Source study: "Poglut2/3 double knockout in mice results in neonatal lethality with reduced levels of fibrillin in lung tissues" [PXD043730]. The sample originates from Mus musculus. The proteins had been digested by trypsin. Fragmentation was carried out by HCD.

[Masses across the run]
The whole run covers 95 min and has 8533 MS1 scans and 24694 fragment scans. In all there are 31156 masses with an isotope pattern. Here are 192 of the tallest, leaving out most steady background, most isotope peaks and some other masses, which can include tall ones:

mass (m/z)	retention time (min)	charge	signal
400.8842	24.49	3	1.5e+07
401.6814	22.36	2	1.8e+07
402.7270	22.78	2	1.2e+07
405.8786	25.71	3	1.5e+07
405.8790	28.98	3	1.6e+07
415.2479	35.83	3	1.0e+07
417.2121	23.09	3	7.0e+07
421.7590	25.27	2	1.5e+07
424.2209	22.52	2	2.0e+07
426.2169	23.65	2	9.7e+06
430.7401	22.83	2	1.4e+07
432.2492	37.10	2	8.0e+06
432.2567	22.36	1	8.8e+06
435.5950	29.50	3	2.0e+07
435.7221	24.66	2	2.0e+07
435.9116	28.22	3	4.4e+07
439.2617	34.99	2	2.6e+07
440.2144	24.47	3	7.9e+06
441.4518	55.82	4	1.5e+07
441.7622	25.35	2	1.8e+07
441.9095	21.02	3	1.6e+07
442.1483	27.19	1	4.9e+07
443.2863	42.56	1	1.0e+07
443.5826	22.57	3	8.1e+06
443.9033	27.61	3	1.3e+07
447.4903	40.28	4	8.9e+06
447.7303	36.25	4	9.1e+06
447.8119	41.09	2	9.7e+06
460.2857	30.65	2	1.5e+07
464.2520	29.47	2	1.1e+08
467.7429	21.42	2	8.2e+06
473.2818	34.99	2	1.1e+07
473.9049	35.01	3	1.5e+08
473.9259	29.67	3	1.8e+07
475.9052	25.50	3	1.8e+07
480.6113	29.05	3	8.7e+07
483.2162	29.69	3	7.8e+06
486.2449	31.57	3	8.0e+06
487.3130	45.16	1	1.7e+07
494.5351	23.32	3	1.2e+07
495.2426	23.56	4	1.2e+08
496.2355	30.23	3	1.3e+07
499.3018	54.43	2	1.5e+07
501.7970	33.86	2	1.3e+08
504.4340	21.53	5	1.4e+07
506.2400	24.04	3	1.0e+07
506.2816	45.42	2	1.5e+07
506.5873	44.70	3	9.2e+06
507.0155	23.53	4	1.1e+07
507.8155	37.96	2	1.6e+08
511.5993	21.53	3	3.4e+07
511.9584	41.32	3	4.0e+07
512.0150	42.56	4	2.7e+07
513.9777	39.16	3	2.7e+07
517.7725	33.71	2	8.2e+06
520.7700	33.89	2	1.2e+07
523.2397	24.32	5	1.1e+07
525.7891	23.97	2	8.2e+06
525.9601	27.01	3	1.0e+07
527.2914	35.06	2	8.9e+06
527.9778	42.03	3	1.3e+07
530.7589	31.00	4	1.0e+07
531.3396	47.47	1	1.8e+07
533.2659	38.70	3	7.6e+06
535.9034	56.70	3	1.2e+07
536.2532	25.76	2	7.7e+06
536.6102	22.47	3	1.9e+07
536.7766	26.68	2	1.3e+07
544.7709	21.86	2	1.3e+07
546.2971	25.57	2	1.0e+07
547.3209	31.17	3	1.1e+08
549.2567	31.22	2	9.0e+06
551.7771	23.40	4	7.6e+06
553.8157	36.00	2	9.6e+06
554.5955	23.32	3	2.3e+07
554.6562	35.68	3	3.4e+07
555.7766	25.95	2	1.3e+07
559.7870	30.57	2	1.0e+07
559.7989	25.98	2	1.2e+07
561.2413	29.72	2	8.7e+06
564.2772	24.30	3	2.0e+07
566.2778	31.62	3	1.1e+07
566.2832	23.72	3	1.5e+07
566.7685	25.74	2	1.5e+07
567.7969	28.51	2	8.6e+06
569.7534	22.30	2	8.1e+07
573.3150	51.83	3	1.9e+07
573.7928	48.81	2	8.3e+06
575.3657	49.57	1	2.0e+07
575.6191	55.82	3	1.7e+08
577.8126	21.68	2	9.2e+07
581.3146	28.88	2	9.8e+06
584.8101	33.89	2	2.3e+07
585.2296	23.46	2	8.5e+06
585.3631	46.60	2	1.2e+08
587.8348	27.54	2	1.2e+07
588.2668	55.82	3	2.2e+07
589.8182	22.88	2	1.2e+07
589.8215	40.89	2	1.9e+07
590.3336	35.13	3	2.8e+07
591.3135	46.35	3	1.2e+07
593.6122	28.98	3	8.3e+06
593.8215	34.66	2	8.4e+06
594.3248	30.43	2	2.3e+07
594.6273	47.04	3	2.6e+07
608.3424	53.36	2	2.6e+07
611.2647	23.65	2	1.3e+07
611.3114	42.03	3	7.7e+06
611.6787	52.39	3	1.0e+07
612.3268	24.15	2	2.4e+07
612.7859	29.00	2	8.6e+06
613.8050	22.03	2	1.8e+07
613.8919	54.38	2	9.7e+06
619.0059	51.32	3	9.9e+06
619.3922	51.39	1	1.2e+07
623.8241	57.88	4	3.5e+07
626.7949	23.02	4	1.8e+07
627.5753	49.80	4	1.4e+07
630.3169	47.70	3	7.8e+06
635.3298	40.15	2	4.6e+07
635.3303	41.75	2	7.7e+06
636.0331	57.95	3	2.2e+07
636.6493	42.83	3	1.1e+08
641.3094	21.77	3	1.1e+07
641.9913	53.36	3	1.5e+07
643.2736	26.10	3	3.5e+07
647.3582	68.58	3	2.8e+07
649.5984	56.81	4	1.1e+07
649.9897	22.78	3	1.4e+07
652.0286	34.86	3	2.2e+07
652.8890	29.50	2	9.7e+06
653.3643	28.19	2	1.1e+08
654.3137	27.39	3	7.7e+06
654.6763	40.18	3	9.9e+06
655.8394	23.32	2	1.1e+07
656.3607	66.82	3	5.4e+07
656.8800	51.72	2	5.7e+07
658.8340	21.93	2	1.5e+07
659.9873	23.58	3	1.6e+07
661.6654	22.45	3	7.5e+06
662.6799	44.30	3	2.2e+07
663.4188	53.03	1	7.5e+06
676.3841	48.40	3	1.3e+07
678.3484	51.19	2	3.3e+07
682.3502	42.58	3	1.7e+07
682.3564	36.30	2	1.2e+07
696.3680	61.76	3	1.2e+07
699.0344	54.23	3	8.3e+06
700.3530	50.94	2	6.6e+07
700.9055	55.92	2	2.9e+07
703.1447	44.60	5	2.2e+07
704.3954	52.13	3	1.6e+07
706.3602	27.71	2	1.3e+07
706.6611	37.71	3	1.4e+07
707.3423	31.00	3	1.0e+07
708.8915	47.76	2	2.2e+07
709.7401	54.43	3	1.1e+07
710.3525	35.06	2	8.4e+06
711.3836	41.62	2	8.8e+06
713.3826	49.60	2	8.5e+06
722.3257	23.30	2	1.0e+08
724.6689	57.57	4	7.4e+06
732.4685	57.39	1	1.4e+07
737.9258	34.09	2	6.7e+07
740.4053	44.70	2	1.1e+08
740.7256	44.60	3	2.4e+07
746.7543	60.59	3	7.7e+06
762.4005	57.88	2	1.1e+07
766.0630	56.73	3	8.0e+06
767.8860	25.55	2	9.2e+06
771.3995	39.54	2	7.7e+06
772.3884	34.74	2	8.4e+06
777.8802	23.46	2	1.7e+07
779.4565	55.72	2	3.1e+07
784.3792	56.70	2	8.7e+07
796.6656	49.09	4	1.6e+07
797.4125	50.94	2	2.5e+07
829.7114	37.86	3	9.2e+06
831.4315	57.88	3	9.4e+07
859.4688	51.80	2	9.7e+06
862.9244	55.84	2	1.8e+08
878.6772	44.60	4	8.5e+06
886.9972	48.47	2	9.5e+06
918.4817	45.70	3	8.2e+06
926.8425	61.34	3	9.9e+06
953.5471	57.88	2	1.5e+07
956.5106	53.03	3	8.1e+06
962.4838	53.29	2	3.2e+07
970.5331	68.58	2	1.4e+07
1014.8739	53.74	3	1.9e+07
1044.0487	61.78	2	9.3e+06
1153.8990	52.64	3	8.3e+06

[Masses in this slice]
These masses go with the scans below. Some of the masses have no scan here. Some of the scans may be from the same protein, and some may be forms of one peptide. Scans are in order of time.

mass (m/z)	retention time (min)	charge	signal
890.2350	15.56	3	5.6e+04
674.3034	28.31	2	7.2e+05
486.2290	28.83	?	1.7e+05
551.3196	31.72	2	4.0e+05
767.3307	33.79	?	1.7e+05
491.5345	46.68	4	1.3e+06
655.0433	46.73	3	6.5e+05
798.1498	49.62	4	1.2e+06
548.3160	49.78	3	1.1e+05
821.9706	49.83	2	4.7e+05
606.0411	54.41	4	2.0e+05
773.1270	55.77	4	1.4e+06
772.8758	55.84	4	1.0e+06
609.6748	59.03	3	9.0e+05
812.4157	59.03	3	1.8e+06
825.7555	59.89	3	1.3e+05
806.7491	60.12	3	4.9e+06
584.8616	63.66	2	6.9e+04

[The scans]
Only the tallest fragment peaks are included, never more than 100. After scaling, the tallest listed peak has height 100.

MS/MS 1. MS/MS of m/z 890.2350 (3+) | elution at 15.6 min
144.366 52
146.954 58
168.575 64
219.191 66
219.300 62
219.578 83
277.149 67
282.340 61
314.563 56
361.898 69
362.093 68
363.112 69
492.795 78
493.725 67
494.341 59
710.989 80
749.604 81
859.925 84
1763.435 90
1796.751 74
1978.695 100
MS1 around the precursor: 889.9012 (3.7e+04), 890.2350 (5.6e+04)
Ion assignments: none
Suggested sequence: not identified

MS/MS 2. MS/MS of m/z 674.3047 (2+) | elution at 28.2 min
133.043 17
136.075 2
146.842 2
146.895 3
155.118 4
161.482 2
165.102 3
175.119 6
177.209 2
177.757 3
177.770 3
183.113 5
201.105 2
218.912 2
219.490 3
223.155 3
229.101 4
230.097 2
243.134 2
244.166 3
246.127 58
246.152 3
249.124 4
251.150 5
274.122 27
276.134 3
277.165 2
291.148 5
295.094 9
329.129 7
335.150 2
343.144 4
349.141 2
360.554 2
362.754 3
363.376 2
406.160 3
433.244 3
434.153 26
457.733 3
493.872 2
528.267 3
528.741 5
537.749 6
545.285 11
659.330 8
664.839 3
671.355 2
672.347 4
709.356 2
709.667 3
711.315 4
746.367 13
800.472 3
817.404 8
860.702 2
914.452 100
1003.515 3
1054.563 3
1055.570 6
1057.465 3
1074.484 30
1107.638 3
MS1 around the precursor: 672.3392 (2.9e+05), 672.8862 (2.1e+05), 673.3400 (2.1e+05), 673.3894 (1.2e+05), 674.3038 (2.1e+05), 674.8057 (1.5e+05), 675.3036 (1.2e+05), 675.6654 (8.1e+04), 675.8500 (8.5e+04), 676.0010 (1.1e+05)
Ion assignments: 133.04 -> a1 | 175.12 -> y1 | 246.13 -> a2 | 274.12 -> b2 | 329.13 -> internal C[Carbamidomethyl]PA | 335.15 -> y2 | 406.16 -> a3 | 434.15 -> b3 | 457.73 -> y8++ | 528.27 -> y4-NH3 | 528.74 -> y9-H2O++ | 537.75 -> y9++ | 545.29 -> y4 | 659.33 -> y5 | 746.37 -> y6 | 817.40 -> y7 | 914.45 -> y8 | 1057.47 -> y9-NH3 | 1074.48 -> y9
Suggested sequence: C[Carbamidomethyl]LC[Carbamidomethyl]PASNPLC[Carbamidomethyl]R
Confidence: firm, 99%

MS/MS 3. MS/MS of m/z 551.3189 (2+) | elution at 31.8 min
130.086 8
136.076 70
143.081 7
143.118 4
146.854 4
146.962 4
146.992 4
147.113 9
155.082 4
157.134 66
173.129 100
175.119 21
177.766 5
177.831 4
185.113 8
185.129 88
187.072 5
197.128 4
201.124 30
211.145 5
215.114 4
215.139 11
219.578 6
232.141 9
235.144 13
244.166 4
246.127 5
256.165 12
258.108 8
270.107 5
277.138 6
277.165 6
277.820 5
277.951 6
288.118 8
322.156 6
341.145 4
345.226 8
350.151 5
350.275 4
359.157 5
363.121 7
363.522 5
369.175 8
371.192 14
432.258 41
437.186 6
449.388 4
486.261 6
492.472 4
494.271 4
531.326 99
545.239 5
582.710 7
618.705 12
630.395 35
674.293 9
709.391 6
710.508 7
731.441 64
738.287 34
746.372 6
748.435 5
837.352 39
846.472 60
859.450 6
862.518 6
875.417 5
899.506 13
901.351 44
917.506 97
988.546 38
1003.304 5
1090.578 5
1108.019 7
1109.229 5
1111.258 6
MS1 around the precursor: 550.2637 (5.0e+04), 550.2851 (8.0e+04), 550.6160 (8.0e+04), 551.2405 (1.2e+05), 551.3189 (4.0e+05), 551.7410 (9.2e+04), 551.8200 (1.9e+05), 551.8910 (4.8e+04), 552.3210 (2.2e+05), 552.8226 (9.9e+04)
Ion assignments: 143.08 -> internal AA | 157.13 -> a2 | 173.13 -> internal TV-CO | 175.12 -> y1 | 185.13 -> b2 | 187.07 -> internal AD | 201.12 -> internal TV | 215.11 -> y2-NH3 | 232.14 -> y2 | 256.17 -> b3 | 258.11 -> internal AAD | 270.11 -> internal ADT-H2O | 288.12 -> internal ADT | 345.23 -> y3 | 359.16 -> internal AADT | 371.19 -> b4 | 432.26 -> y4 | 486.26 -> y10-NH3++ | 531.33 -> y5 | 630.40 -> y6 | 731.44 -> y7 | 846.47 -> y8 | 917.51 -> y9 | 988.55 -> y10
Suggested sequence: LAADTVVSLGR
Confidence: firm, 99%

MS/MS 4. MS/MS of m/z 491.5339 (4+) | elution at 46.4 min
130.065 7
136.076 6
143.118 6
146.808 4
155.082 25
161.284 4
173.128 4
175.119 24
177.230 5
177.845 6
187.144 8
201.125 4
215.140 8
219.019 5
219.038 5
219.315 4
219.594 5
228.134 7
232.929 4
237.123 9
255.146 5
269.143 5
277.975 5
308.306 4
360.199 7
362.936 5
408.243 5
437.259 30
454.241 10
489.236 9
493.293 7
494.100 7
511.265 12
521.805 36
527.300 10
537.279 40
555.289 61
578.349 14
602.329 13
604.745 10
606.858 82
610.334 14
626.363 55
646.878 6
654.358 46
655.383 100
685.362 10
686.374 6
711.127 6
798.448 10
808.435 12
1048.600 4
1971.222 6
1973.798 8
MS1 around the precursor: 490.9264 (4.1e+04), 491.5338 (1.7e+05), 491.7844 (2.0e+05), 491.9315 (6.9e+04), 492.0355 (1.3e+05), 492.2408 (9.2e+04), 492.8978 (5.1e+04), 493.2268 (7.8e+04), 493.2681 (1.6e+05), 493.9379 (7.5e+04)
Ion assignments: 155.08 -> internal PG | 173.13 -> internal TV-CO | 175.12 -> y1 | 201.13 -> internal TV | 228.13 -> internal GLG | 269.14 -> b5-H2O++ | 408.24 -> y6++ | 437.26 -> y12+++ | 454.24 -> b4 | 493.29 -> y8++ | 521.81 -> y9++ | 537.28 -> b5-H2O | 555.29 -> b5 | 578.35 -> y10++ | 606.86 -> y11++ | 626.36 -> a6 | 646.88 -> y12-NH3++ | 654.36 -> b6 | 655.38 -> y12++ | 685.36 -> y5-NH3 | 798.45 -> y6-NH3 | 808.44 -> b8
Suggested sequence: RPEATVPGLGAVLEELRR
Confidence: firm, 99%

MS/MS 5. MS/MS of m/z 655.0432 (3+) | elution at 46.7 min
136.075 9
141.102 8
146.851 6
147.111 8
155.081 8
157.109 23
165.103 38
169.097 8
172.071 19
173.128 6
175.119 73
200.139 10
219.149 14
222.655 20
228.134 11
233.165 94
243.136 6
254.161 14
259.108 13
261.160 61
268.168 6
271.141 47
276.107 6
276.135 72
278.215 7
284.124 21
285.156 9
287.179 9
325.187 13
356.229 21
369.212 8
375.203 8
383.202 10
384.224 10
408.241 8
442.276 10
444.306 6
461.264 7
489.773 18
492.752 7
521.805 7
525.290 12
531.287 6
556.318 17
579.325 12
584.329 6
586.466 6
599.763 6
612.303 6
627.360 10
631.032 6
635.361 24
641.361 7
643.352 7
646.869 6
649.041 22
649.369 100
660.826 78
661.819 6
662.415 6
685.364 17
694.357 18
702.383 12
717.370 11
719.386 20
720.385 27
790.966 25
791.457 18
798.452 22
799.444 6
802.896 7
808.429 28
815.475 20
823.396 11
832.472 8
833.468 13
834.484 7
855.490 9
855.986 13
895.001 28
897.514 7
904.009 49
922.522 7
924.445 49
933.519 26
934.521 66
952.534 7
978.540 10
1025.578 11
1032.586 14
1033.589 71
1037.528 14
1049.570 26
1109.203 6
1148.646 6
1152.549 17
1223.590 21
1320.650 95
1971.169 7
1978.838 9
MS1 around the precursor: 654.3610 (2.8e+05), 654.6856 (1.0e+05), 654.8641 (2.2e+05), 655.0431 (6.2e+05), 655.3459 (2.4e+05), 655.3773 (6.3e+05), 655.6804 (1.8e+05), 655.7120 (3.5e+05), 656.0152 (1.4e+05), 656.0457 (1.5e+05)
The same neutral mass as scan 4, in a different charge state and at about the same time. The peaks in common include scan 4's b8, y1, y6++ and y9++.
Ion assignments: 157.11 -> y1-H2O | 175.12 -> y1 | 222.66 -> y3++ | 228.13 -> internal GLG | 254.16 -> b2 | 268.17 -> internal PGL | 287.18 -> y4++ | 325.19 -> internal PGLG | 369.21 -> internal ATVP | 383.20 -> b3 | 408.24 -> y6++ | 444.31 -> y3 | 461.26 -> b9++ | 489.77 -> b10++ | 521.81 -> y9++ | 525.29 -> b11++ | 556.32 -> y4-NH3 | 646.87 -> y12-NH3++ | 649.04 -> prec-H2O+++ | 649.37 -> prec-NH3+++ | 685.36 -> y5-NH3 | 702.38 -> y5 | 790.97 -> y15++ | 798.45 -> y6-NH3 | 808.43 -> b8 | 815.48 -> y6 | 855.49 -> y16++ | 855.99 -> y16++ isotope | 895.00 -> b17++ | 897.51 -> y7-NH3 | 904.01 -> y17++ | 978.54 -> b10 | 1025.58 -> y9-NH3 | 1049.57 -> b11 | 1148.65 -> b12
Suggested sequence: RPEATVPGLGAVLEELRR
Confidence: firm, 99%

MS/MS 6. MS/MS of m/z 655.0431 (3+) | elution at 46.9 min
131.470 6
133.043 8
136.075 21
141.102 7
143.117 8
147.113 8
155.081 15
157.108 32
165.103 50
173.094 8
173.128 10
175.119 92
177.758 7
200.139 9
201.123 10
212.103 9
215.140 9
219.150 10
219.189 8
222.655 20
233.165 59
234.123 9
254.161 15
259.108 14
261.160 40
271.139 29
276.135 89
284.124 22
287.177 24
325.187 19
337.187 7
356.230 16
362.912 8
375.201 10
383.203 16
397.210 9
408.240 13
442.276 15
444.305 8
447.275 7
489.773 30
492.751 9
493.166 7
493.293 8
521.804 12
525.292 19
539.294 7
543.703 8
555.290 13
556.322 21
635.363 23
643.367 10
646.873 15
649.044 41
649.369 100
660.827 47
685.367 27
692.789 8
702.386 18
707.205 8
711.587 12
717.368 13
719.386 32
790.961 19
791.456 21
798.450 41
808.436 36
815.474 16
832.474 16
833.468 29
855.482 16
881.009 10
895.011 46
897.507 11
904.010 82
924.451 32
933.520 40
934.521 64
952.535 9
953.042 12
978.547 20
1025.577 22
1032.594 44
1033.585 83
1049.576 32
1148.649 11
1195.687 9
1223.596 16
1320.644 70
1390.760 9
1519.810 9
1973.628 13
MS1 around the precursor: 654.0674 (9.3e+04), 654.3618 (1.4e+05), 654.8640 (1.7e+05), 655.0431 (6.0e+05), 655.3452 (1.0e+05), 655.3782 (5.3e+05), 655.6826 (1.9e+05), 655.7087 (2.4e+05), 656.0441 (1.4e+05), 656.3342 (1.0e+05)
Same precursor as scan 5 and at about the same time. Shared peaks include that scan's y4++, y5, y6, y6++, y9++, y15++, y16++ and y17++.
Ion assignments: 155.08 -> internal PG | 157.11 -> y1-H2O | 173.09 -> internal AT | 173.13 -> internal TV-CO | 175.12 -> y1 | 201.12 -> internal TV | 222.66 -> y3++ | 254.16 -> b2 | 287.18 -> y4++ | 325.19 -> internal PGLG | 383.20 -> b3 | 408.24 -> y6++ | 444.31 -> y3 | 489.77 -> b10++ | 493.29 -> y8++ | 521.80 -> y9++ | 525.29 -> b11++ | 555.29 -> b5 | 556.32 -> y4-NH3 | 646.87 -> y12-NH3++ | 649.04 -> prec-H2O+++ | 649.37 -> prec-NH3+++ | 685.37 -> y5-NH3 | 702.39 -> y5 | 790.96 -> y15++ | 791.46 -> y15++ isotope | 798.45 -> y6-NH3 | 808.44 -> b8 | 815.47 -> y6 | 855.48 -> y16++ | 895.01 -> b17++ | 897.51 -> y7-NH3 | 904.01 -> y17++ | 978.55 -> b10 | 1025.58 -> y9-NH3 | 1049.58 -> b11 | 1148.65 -> b12 | 1195.69 -> y11-NH3 | 1390.76 -> b14 | 1519.81 -> b15
Suggested sequence: RPEATVPGLGAVLEELRR
Confidence: firm, 99%

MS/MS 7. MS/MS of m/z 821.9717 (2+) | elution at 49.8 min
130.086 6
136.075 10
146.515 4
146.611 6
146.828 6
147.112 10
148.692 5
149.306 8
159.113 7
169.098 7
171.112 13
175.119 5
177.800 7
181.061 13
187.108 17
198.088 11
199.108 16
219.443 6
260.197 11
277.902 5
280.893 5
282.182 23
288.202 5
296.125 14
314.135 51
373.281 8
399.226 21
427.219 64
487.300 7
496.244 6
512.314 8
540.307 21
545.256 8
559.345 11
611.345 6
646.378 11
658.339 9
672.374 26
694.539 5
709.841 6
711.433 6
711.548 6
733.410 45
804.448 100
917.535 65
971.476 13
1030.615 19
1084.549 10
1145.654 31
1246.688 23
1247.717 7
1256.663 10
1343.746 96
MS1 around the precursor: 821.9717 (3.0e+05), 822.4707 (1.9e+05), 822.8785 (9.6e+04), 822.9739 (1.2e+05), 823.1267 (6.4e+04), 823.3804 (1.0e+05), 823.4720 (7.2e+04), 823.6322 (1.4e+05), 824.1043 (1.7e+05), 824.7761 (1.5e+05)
Ion assignments: 130.09 -> y1-NH3 | 147.11 -> y1 | 159.11 -> a2 | 169.10 -> b2-H2O | 171.11 -> internal PT-CO | 187.11 -> b2 | 199.11 -> internal PT | 260.20 -> y2 | 282.18 -> b3-H2O | 296.13 -> internal PTD-H2O | 314.14 -> internal PTD | 373.28 -> y3 | 399.23 -> internal SIPT | 427.22 -> internal IPTD | 540.31 -> internal PTDLI | 559.35 -> y5 | 611.35 -> internal PTDLIA | 646.38 -> y6 | 672.37 -> y13++ | 733.41 -> y7 | 804.45 -> y8 | 917.54 -> y9 | 1030.62 -> y10 | 1246.69 -> y12 | 1343.75 -> y13
Suggested sequence: VSIPTDLIASSGEIIK
Confidence: firm, 99%

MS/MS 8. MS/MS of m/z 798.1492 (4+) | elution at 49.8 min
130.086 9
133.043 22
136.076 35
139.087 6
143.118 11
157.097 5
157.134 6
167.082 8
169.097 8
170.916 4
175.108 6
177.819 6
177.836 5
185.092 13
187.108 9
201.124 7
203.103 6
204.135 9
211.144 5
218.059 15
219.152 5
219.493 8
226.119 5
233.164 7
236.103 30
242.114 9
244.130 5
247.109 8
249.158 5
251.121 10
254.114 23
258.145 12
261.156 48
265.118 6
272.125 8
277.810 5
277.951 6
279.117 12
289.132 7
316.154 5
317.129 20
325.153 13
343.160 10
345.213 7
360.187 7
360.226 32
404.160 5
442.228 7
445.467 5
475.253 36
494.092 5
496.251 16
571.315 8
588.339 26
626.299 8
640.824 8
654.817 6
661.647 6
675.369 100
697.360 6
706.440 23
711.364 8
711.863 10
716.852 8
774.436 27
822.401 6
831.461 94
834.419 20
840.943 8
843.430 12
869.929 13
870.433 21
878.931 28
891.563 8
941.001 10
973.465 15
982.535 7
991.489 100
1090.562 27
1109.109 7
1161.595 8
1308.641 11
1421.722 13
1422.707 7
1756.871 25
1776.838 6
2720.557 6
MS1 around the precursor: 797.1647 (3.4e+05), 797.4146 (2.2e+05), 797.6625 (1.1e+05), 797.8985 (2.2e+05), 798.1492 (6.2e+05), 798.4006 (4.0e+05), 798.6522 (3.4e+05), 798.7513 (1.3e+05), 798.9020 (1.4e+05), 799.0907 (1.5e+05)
Ion assignments: 130.09 -> y1-NH3 | 133.04 -> imm(C(cam)) | 136.08 -> imm(Y) | 157.10 -> internal GV | 167.08 -> internal PS-H2O | 169.10 -> internal AP | 185.09 -> internal PS | 187.11 -> y2-NH3 | 201.12 -> internal SL | 204.14 -> y2 | 218.06 -> internal C[Carbamidomethyl]G | 244.13 -> y3-NH3 | 247.11 -> internal YT-H2O | 251.12 -> a2 | 254.11 -> internal PSS-H2O | 258.15 -> internal SAV | 261.16 -> y3 | 265.12 -> internal YT | 272.13 -> internal PSS | 279.12 -> b2 | 316.15 -> internal SLD | 317.13 -> internal VC[Carbamidomethyl]G | 343.16 -> internal APSS | 360.23 -> y4 | 404.16 -> internal C[Carbamidomethyl]GVS | 442.23 -> internal PSSAV | 475.25 -> y5 | 496.25 -> y10++ | 571.32 -> y6-NH3 | 588.34 -> y6 | 654.82 -> b11++ | 675.37 -> y7 | 711.36 -> b12++ | 711.86 -> b12++ isotope | 716.85 -> y15++ | 774.44 -> y8 | 831.46 -> y9 | 834.42 -> b14-H2O++ | 843.43 -> b14++ | 869.93 -> b15-H2O++ | 870.43 -> b15-NH3++ | 878.93 -> b15++ | 973.47 -> y10-H2O | 991.49 -> y10 | 1090.56 -> y11 | 1161.60 -> y12 | 1308.64 -> b11 | 1421.72 -> b12 | 1756.87 -> b15
Suggested sequence: MFKGPDKDIEFIYTAPSSAVC[Carbamidomethyl]GVSLDVGGK with an M+1 precursor
Confidence: firm, 99%

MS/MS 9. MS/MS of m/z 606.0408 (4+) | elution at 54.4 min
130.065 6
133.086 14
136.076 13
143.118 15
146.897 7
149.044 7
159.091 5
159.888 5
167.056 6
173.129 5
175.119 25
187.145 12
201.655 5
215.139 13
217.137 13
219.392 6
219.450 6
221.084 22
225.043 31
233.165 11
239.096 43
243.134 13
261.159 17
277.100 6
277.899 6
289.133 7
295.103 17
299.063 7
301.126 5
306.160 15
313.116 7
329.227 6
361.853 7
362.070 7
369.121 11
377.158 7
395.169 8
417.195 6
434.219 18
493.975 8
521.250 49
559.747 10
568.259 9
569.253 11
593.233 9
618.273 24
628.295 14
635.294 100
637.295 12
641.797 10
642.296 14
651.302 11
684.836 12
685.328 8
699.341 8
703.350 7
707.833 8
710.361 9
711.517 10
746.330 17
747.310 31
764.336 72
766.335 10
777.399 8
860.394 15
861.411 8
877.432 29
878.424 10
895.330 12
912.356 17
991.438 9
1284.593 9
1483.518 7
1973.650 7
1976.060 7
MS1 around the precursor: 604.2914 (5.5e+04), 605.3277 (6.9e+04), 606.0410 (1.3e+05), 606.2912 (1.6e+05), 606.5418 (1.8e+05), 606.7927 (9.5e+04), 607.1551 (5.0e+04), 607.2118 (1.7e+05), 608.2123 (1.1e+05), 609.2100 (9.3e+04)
Ion assignments: 159.09 -> imm(W) | 175.12 -> y1 | 215.14 -> internal LE-CO | 233.17 -> internal LF-CO | 243.13 -> internal LE | 261.16 -> internal LF | 289.13 -> y2-NH3 | 306.16 -> y2 | 377.16 -> b3-H2O | 395.17 -> b3 | 417.20 -> y3-NH3 | 434.22 -> y3 | 521.25 -> y4 | 568.26 -> b9-H2O++ | 593.23 -> b5-H2O | 618.27 -> y5-NH3 | 635.29 -> y5 | 641.80 -> b10-H2O++ | 642.30 -> b10-H2O++ isotope | 746.33 -> y6-H2O | 747.31 -> y6-NH3 | 764.34 -> y6 | 860.39 -> y7-NH3 | 895.33 -> b7-NH3 | 912.36 -> b7 | 991.44 -> y8-NH3
Suggested sequence: QEHSEWDKLFIMLENSQMR
Confidence: firm, 99%

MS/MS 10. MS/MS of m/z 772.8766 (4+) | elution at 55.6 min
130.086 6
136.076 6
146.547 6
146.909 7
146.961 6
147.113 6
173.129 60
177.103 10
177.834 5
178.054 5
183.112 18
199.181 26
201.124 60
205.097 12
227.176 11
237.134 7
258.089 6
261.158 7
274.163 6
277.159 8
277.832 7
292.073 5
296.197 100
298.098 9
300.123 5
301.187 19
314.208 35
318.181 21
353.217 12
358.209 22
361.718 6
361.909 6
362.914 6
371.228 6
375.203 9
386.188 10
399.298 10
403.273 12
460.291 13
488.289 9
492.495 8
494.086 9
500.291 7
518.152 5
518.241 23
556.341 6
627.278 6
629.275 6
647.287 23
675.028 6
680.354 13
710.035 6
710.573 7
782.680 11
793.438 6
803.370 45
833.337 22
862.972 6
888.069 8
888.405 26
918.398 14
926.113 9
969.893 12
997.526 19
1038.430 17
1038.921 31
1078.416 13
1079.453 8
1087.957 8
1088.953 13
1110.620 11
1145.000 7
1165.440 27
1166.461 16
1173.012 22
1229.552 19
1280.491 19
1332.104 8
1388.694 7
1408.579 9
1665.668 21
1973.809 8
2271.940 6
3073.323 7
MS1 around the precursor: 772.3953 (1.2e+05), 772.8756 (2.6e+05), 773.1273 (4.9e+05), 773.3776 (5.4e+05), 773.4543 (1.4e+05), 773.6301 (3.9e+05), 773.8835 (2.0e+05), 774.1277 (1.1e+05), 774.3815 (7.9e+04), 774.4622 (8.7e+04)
Ion assignments: 130.09 -> y1-NH3 | 147.11 -> y1 | 173.13 -> a2 | 177.10 -> internal GF-CO | 183.11 -> b2-H2O | 199.18 -> internal LL-CO | 201.12 -> b2 | 205.10 -> internal GF | 227.18 -> internal LL | 237.13 -> internal VH | 258.09 -> internal PC[Carbamidomethyl] | 261.16 -> internal FL | 296.20 -> b3-H2O | 298.10 -> internal HC[Carbamidomethyl] | 301.19 -> y3 | 314.21 -> b3 | 318.18 -> internal LGF | 358.21 -> y4 | 371.23 -> internal SLLG | 375.20 -> internal GFLG | 386.19 -> internal PC[Carbamidomethyl]K | 518.24 -> y5 | 629.28 -> y6-H2O | 647.29 -> y6 | 803.37 -> y8 | 833.34 -> y15++ | 888.07 -> y24+++ | 918.40 -> y9 | 969.89 -> y17++ | 997.53 -> b18-NH3++ | 1038.43 -> y18++ | 1079.45 -> y19-NH3++ | 1087.96 -> y19++ | 1173.01 -> y21++ | 1229.55 -> y22++ | 1280.49 -> y12 | 1408.58 -> y13 | 1665.67 -> y15
Suggested sequence: ISLLGFLGLVHC[Carbamidomethyl]LPC[Carbamidomethyl]KDSC[Carbamidomethyl]DGVEC[Carbamidomethyl]GPGK
Confidence: firm, 99%

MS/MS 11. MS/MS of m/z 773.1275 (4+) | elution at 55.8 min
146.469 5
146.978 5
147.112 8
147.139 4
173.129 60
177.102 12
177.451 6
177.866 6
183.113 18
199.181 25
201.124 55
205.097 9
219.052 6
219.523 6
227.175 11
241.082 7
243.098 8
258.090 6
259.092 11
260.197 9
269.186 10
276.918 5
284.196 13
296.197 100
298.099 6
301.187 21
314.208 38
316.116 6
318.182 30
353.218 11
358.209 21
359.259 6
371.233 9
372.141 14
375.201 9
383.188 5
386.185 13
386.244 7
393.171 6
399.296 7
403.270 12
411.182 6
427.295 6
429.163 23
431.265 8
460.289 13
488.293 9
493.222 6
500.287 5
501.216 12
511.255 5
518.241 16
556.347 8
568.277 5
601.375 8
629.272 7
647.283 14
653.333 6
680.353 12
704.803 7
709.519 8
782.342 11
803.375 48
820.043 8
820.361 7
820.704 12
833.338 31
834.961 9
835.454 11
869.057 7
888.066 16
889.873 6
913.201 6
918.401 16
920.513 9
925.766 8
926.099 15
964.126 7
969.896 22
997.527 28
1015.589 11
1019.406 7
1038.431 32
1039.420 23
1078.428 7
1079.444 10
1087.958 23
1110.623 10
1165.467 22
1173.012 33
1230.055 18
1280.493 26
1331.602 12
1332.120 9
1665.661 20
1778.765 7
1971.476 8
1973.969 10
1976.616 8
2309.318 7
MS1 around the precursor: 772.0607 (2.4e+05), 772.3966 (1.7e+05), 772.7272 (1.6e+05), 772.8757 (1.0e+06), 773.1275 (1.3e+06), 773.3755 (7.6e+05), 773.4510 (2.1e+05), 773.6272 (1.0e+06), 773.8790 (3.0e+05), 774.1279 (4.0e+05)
Ion assignments: 147.11 -> y1 | 173.13 -> a2 | 177.10 -> internal GF-CO | 183.11 -> b2-H2O | 199.18 -> internal LL-CO | 201.12 -> b2 | 205.10 -> internal GF | 227.18 -> internal LL | 258.09 -> internal PC[Carbamidomethyl] | 284.20 -> internal LLG | 296.20 -> b3-H2O | 298.10 -> internal HC[Carbamidomethyl] | 301.19 -> y3 | 314.21 -> b3 | 318.18 -> internal LGF | 358.21 -> y4 | 371.23 -> internal SLLG | 375.20 -> internal GFLG | 386.19 -> internal PC[Carbamidomethyl]K | 399.30 -> a4 | 411.18 -> internal HC[Carbamidomethyl]L | 427.30 -> b4 | 431.27 -> internal LLGF | 501.22 -> y5-NH3 | 518.24 -> y5 | 629.27 -> y6-H2O | 647.28 -> y6 | 704.80 -> y13++ | 782.34 -> y21+++ | 803.38 -> y8 | 820.04 -> y22+++ | 833.34 -> y15++ | 869.06 -> y23+++ | 888.07 -> y24+++ | 889.87 -> y16++ | 918.40 -> y9 | 925.77 -> y25+++ | 926.10 -> y25+++ isotope | 969.90 -> y17++ | 997.53 -> b18-NH3++ | 1038.43 -> y18++ | 1078.43 -> y10 | 1079.44 -> y19-NH3++ | 1087.96 -> y19++ | 1165.47 -> y11 | 1173.01 -> y21++ | 1280.49 -> y12 | 1331.60 -> y24++ | 1665.66 -> y15 | 1778.77 -> y16
Suggested sequence: ISLLGFLGLVHC[Carbamidomethyl]LPC[Carbamidomethyl]KDSC[Carbamidomethyl]DGVEC[Carbamidomethyl]GPGK with an M+1 precursor
Confidence: firm, 99%

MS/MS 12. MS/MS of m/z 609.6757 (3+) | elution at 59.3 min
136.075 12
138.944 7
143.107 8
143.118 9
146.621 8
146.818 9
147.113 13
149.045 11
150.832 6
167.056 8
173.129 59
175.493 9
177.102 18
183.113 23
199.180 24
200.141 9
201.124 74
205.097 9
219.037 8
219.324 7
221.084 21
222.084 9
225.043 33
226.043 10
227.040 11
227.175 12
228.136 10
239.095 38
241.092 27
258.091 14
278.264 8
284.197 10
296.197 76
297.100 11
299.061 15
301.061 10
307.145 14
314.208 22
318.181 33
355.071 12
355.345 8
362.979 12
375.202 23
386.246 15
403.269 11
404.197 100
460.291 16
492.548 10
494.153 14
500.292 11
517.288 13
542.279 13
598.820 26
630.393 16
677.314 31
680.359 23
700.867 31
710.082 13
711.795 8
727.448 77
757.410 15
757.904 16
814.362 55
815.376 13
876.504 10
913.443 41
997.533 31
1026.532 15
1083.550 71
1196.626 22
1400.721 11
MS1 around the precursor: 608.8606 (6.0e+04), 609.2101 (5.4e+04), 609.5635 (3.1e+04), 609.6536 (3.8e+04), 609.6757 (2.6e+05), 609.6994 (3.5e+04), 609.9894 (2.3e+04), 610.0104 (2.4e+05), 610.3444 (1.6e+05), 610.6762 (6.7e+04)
Relative to scan 10, the neutral mass is about 1261.47 Da lighter. Recurring here: that scan's b2, b3 and y1. Shifted by that mass, divided by the ion's charge: scan 10's y15 to 404.20 (y3 here), y21++ to 542.28 (y9++ here), y22++ to 598.82 (y10++ here).
Ion assignments: 147.11 -> y1 | 173.13 -> a2 | 177.10 -> internal GF-CO | 183.11 -> b2-H2O | 199.18 -> internal LL-CO | 201.12 -> b2 | 205.10 -> internal GF | 227.18 -> internal LL | 258.09 -> internal PC[Carbamidomethyl] | 284.20 -> internal LLG | 296.20 -> b3-H2O | 307.15 -> y2 | 314.21 -> b3 | 318.18 -> internal LGF | 375.20 -> internal GFLG | 404.20 -> y3 | 517.29 -> y4 | 542.28 -> y9++ | 598.82 -> y10++ | 677.31 -> y5 | 700.87 -> y12++ | 757.41 -> y13++ | 814.36 -> y6 | 913.44 -> y7 | 1026.53 -> y8 | 1083.55 -> y9 | 1196.63 -> y10 | 1400.72 -> y12
Suggested sequence: ISLLGFLGLVHC[Carbamidomethyl]LPC[Carbamidomethyl]K
Confidence: firm, 99%

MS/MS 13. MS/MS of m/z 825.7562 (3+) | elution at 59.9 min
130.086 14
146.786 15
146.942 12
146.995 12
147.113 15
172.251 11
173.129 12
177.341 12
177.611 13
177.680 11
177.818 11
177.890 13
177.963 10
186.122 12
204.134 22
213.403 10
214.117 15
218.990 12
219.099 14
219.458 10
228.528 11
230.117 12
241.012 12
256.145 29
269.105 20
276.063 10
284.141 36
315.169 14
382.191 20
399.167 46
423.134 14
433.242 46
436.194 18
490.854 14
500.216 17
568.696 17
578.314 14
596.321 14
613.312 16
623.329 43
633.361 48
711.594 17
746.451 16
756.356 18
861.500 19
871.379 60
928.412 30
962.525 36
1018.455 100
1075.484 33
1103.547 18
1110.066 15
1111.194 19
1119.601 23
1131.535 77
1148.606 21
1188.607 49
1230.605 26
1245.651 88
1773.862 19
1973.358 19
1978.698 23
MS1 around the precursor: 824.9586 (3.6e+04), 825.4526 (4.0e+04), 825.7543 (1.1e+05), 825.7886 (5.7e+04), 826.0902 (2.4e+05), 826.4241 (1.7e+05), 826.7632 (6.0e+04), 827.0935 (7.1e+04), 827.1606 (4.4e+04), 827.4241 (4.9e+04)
Ion assignments: none
Suggested sequence: none found

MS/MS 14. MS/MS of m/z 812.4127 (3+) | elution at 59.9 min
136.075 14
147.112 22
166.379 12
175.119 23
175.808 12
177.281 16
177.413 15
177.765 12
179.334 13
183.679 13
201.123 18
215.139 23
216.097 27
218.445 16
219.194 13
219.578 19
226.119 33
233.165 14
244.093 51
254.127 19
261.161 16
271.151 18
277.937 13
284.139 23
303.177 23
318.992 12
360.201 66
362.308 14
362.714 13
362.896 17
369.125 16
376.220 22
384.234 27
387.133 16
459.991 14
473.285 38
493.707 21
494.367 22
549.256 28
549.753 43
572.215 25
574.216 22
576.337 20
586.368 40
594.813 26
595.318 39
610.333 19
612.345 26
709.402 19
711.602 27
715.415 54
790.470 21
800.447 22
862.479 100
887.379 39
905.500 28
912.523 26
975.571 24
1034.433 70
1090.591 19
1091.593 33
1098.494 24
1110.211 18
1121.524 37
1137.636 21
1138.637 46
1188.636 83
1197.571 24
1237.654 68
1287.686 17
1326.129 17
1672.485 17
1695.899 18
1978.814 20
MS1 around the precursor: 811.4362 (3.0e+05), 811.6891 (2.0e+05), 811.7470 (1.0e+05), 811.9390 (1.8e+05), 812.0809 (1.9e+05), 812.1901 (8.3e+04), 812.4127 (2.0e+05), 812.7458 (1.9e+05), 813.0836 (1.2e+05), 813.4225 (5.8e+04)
Ion assignments: 147.11 -> y1 | 376.22 -> y3 | 576.34 -> y5 | 594.81 -> y10++ | 595.32 -> y10++ isotope | 790.47 -> y7 | 887.38 -> b7 | 905.50 -> y8 | 1034.43 -> b8 | 1091.59 -> y9 | 1188.64 -> y10 | 1287.69 -> y11
Suggested sequence: M[Oxidation]HITLC[Carbamidomethyl]DFIVPWDTLSITQK with an M+1 precursor
Confidence: good, 95%

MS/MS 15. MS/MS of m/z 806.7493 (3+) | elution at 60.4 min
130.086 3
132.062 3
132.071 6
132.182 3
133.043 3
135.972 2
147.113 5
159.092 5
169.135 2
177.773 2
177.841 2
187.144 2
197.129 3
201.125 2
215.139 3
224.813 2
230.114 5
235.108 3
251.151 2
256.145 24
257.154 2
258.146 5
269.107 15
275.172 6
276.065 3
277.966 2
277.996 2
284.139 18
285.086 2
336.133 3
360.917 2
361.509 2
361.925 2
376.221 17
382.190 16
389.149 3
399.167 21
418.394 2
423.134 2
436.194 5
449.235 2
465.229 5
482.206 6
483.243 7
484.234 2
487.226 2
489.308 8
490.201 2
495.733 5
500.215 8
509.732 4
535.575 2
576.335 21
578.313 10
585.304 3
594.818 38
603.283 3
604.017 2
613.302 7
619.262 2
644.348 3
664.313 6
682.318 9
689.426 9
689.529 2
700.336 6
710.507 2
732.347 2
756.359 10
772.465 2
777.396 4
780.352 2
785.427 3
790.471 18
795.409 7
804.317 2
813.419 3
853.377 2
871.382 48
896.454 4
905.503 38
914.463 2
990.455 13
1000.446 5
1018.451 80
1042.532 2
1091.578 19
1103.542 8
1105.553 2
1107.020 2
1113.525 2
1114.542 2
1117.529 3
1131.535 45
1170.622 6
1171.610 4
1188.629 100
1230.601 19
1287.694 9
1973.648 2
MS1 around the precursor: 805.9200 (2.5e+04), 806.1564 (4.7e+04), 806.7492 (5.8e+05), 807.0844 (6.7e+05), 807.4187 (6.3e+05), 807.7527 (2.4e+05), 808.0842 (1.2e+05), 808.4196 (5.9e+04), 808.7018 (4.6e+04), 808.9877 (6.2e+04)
Ion assignments: 130.09 -> y1-NH3 | 133.04 -> imm(C(cam)) | 147.11 -> y1 | 159.09 -> imm(W) | 169.14 -> internal VP-CO | 187.14 -> internal IT-CO | 197.13 -> internal VP | 201.13 -> internal LS | 215.14 -> internal IT | 230.11 -> internal TQ | 251.15 -> internal HI | 256.15 -> internal PW-CO | 258.15 -> y2-NH3 | 269.11 -> b2 | 275.17 -> y2 | 276.07 -> internal C[Carbamidomethyl]D | 284.14 -> internal PW | 376.22 -> y3 | 382.19 -> b3 | 389.15 -> internal LC[Carbamidomethyl]D | 399.17 -> internal PWD | 423.13 -> internal C[Carbamidomethyl]DF | 436.19 -> b7++ | 465.23 -> b4-H2O | 483.24 -> b4 | 489.31 -> y4 | 490.20 -> internal TLC[Carbamidomethyl]D | 500.22 -> internal PWDT | 509.73 -> b8++ | 576.34 -> y5 | 578.31 -> b5-H2O | 594.82 -> y10++ | 613.30 -> internal PWDTL | 644.35 -> y11++ | 689.43 -> y6 | 700.34 -> internal PWDTLS | 756.36 -> b6 | 772.47 -> y7-H2O | 790.47 -> y7 | 853.38 -> b7-H2O | 871.38 -> b7 | 905.50 -> y8 | 990.46 -> a8 | 1000.45 -> b8-H2O | 1018.45 -> b8 | 1091.58 -> y9 | 1103.54 -> a9 | 1113.53 -> b9-H2O | 1131.54 -> b9 | 1170.62 -> y10-H2O | 1171.61 -> y10-NH3 | 1188.63 -> y10 | 1230.60 -> b10 | 1287.69 -> y11
Suggested sequence: MHITLC[Carbamidomethyl]DFIVPWDTLSITQK
Confidence: firm, 99%

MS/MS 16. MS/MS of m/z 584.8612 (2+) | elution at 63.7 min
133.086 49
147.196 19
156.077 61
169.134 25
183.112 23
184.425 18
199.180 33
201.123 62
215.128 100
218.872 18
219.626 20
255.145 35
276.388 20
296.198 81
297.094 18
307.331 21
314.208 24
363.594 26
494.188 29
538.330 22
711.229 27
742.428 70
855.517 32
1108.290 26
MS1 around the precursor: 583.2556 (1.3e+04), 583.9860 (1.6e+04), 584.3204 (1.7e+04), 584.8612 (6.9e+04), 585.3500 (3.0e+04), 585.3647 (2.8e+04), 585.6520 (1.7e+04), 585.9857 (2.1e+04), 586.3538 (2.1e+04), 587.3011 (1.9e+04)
Against scan 12, the neutral mass is about 658.30 Da lighter. The peaks in common include that scan's b2 and b3. Shifted by that mass: scan 12's y7 to 255.15 (y2 here), y10 to 538.33 (y5 here), y12 to 742.43 (y7 here).
Ion assignments: 156.08 -> y1 | 183.11 -> b2-H2O | 201.12 -> b2 | 255.15 -> y2 | 296.20 -> b3-H2O | 314.21 -> b3 | 538.33 -> y5 | 742.43 -> y7 | 855.52 -> y8
Suggested sequence: ISLLGFLGLVH
Confidence: firm, 99%

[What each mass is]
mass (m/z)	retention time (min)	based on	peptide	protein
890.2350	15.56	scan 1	unassigned	-
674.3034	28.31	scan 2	C[Carbamidomethyl]LC[Carbamidomethyl]PASNPLC[Carbamidomethyl]R	Efemp2
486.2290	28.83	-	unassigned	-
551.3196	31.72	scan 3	LAADTVVSLGR	Ptx3
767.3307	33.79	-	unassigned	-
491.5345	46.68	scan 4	RPEATVPGLGAVLEELRR	Ptx3
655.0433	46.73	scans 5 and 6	RPEATVPGLGAVLEELRR	Ptx3
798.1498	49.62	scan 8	MFKGPDKDIEFIYTAPSSAVC[Carbamidomethyl]GVSLDVGGK with an M+1 precursor	Timp2
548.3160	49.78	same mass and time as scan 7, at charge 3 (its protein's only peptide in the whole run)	VSIPTDLIASSGEIIK	Dag1 (rests on one peptide)
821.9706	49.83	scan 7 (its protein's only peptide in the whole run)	VSIPTDLIASSGEIIK	Dag1 (rests on one peptide)
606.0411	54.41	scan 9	QEHSEWDKLFIMLENSQMR	Ptx3
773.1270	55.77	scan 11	ISLLGFLGLVHC[Carbamidomethyl]LPC[Carbamidomethyl]KDSC[Carbamidomethyl]DGVEC[Carbamidomethyl]GPGK with an M+1 precursor	Fstl3
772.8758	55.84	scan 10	ISLLGFLGLVHC[Carbamidomethyl]LPC[Carbamidomethyl]KDSC[Carbamidomethyl]DGVEC[Carbamidomethyl]GPGK	Fstl3
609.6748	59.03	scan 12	ISLLGFLGLVHC[Carbamidomethyl]LPC[Carbamidomethyl]K	Fstl3
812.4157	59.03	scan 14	M[Oxidation]HITLC[Carbamidomethyl]DFIVPWDTLSITQK with an M+1 precursor	Timp2
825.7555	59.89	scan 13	unassigned	-
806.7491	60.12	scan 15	MHITLC[Carbamidomethyl]DFIVPWDTLSITQK	Timp2
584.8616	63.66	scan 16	ISLLGFLGLVH	Fstl3

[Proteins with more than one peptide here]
- Scans 3, 4, 5, 6 and 9: 3 peptides of Pentraxin-related protein PTX3 (Ptx3, P48759). These scans cover residues 51-69, 141-158 and 256-266 of its 381 residues.
- Scans 8, 14 and 15: 2 peptides of Metalloproteinase inhibitor 2 (Timp2, P25785). These scans cover residues 78-107 and 122-141 of its 220 residues.
- Scans 10, 11, 12 and 16: 3 peptides of Follistatin-related protein 3 (Fstl3, Q9EQC7). These scans cover residues 79-106 of its 256 residues.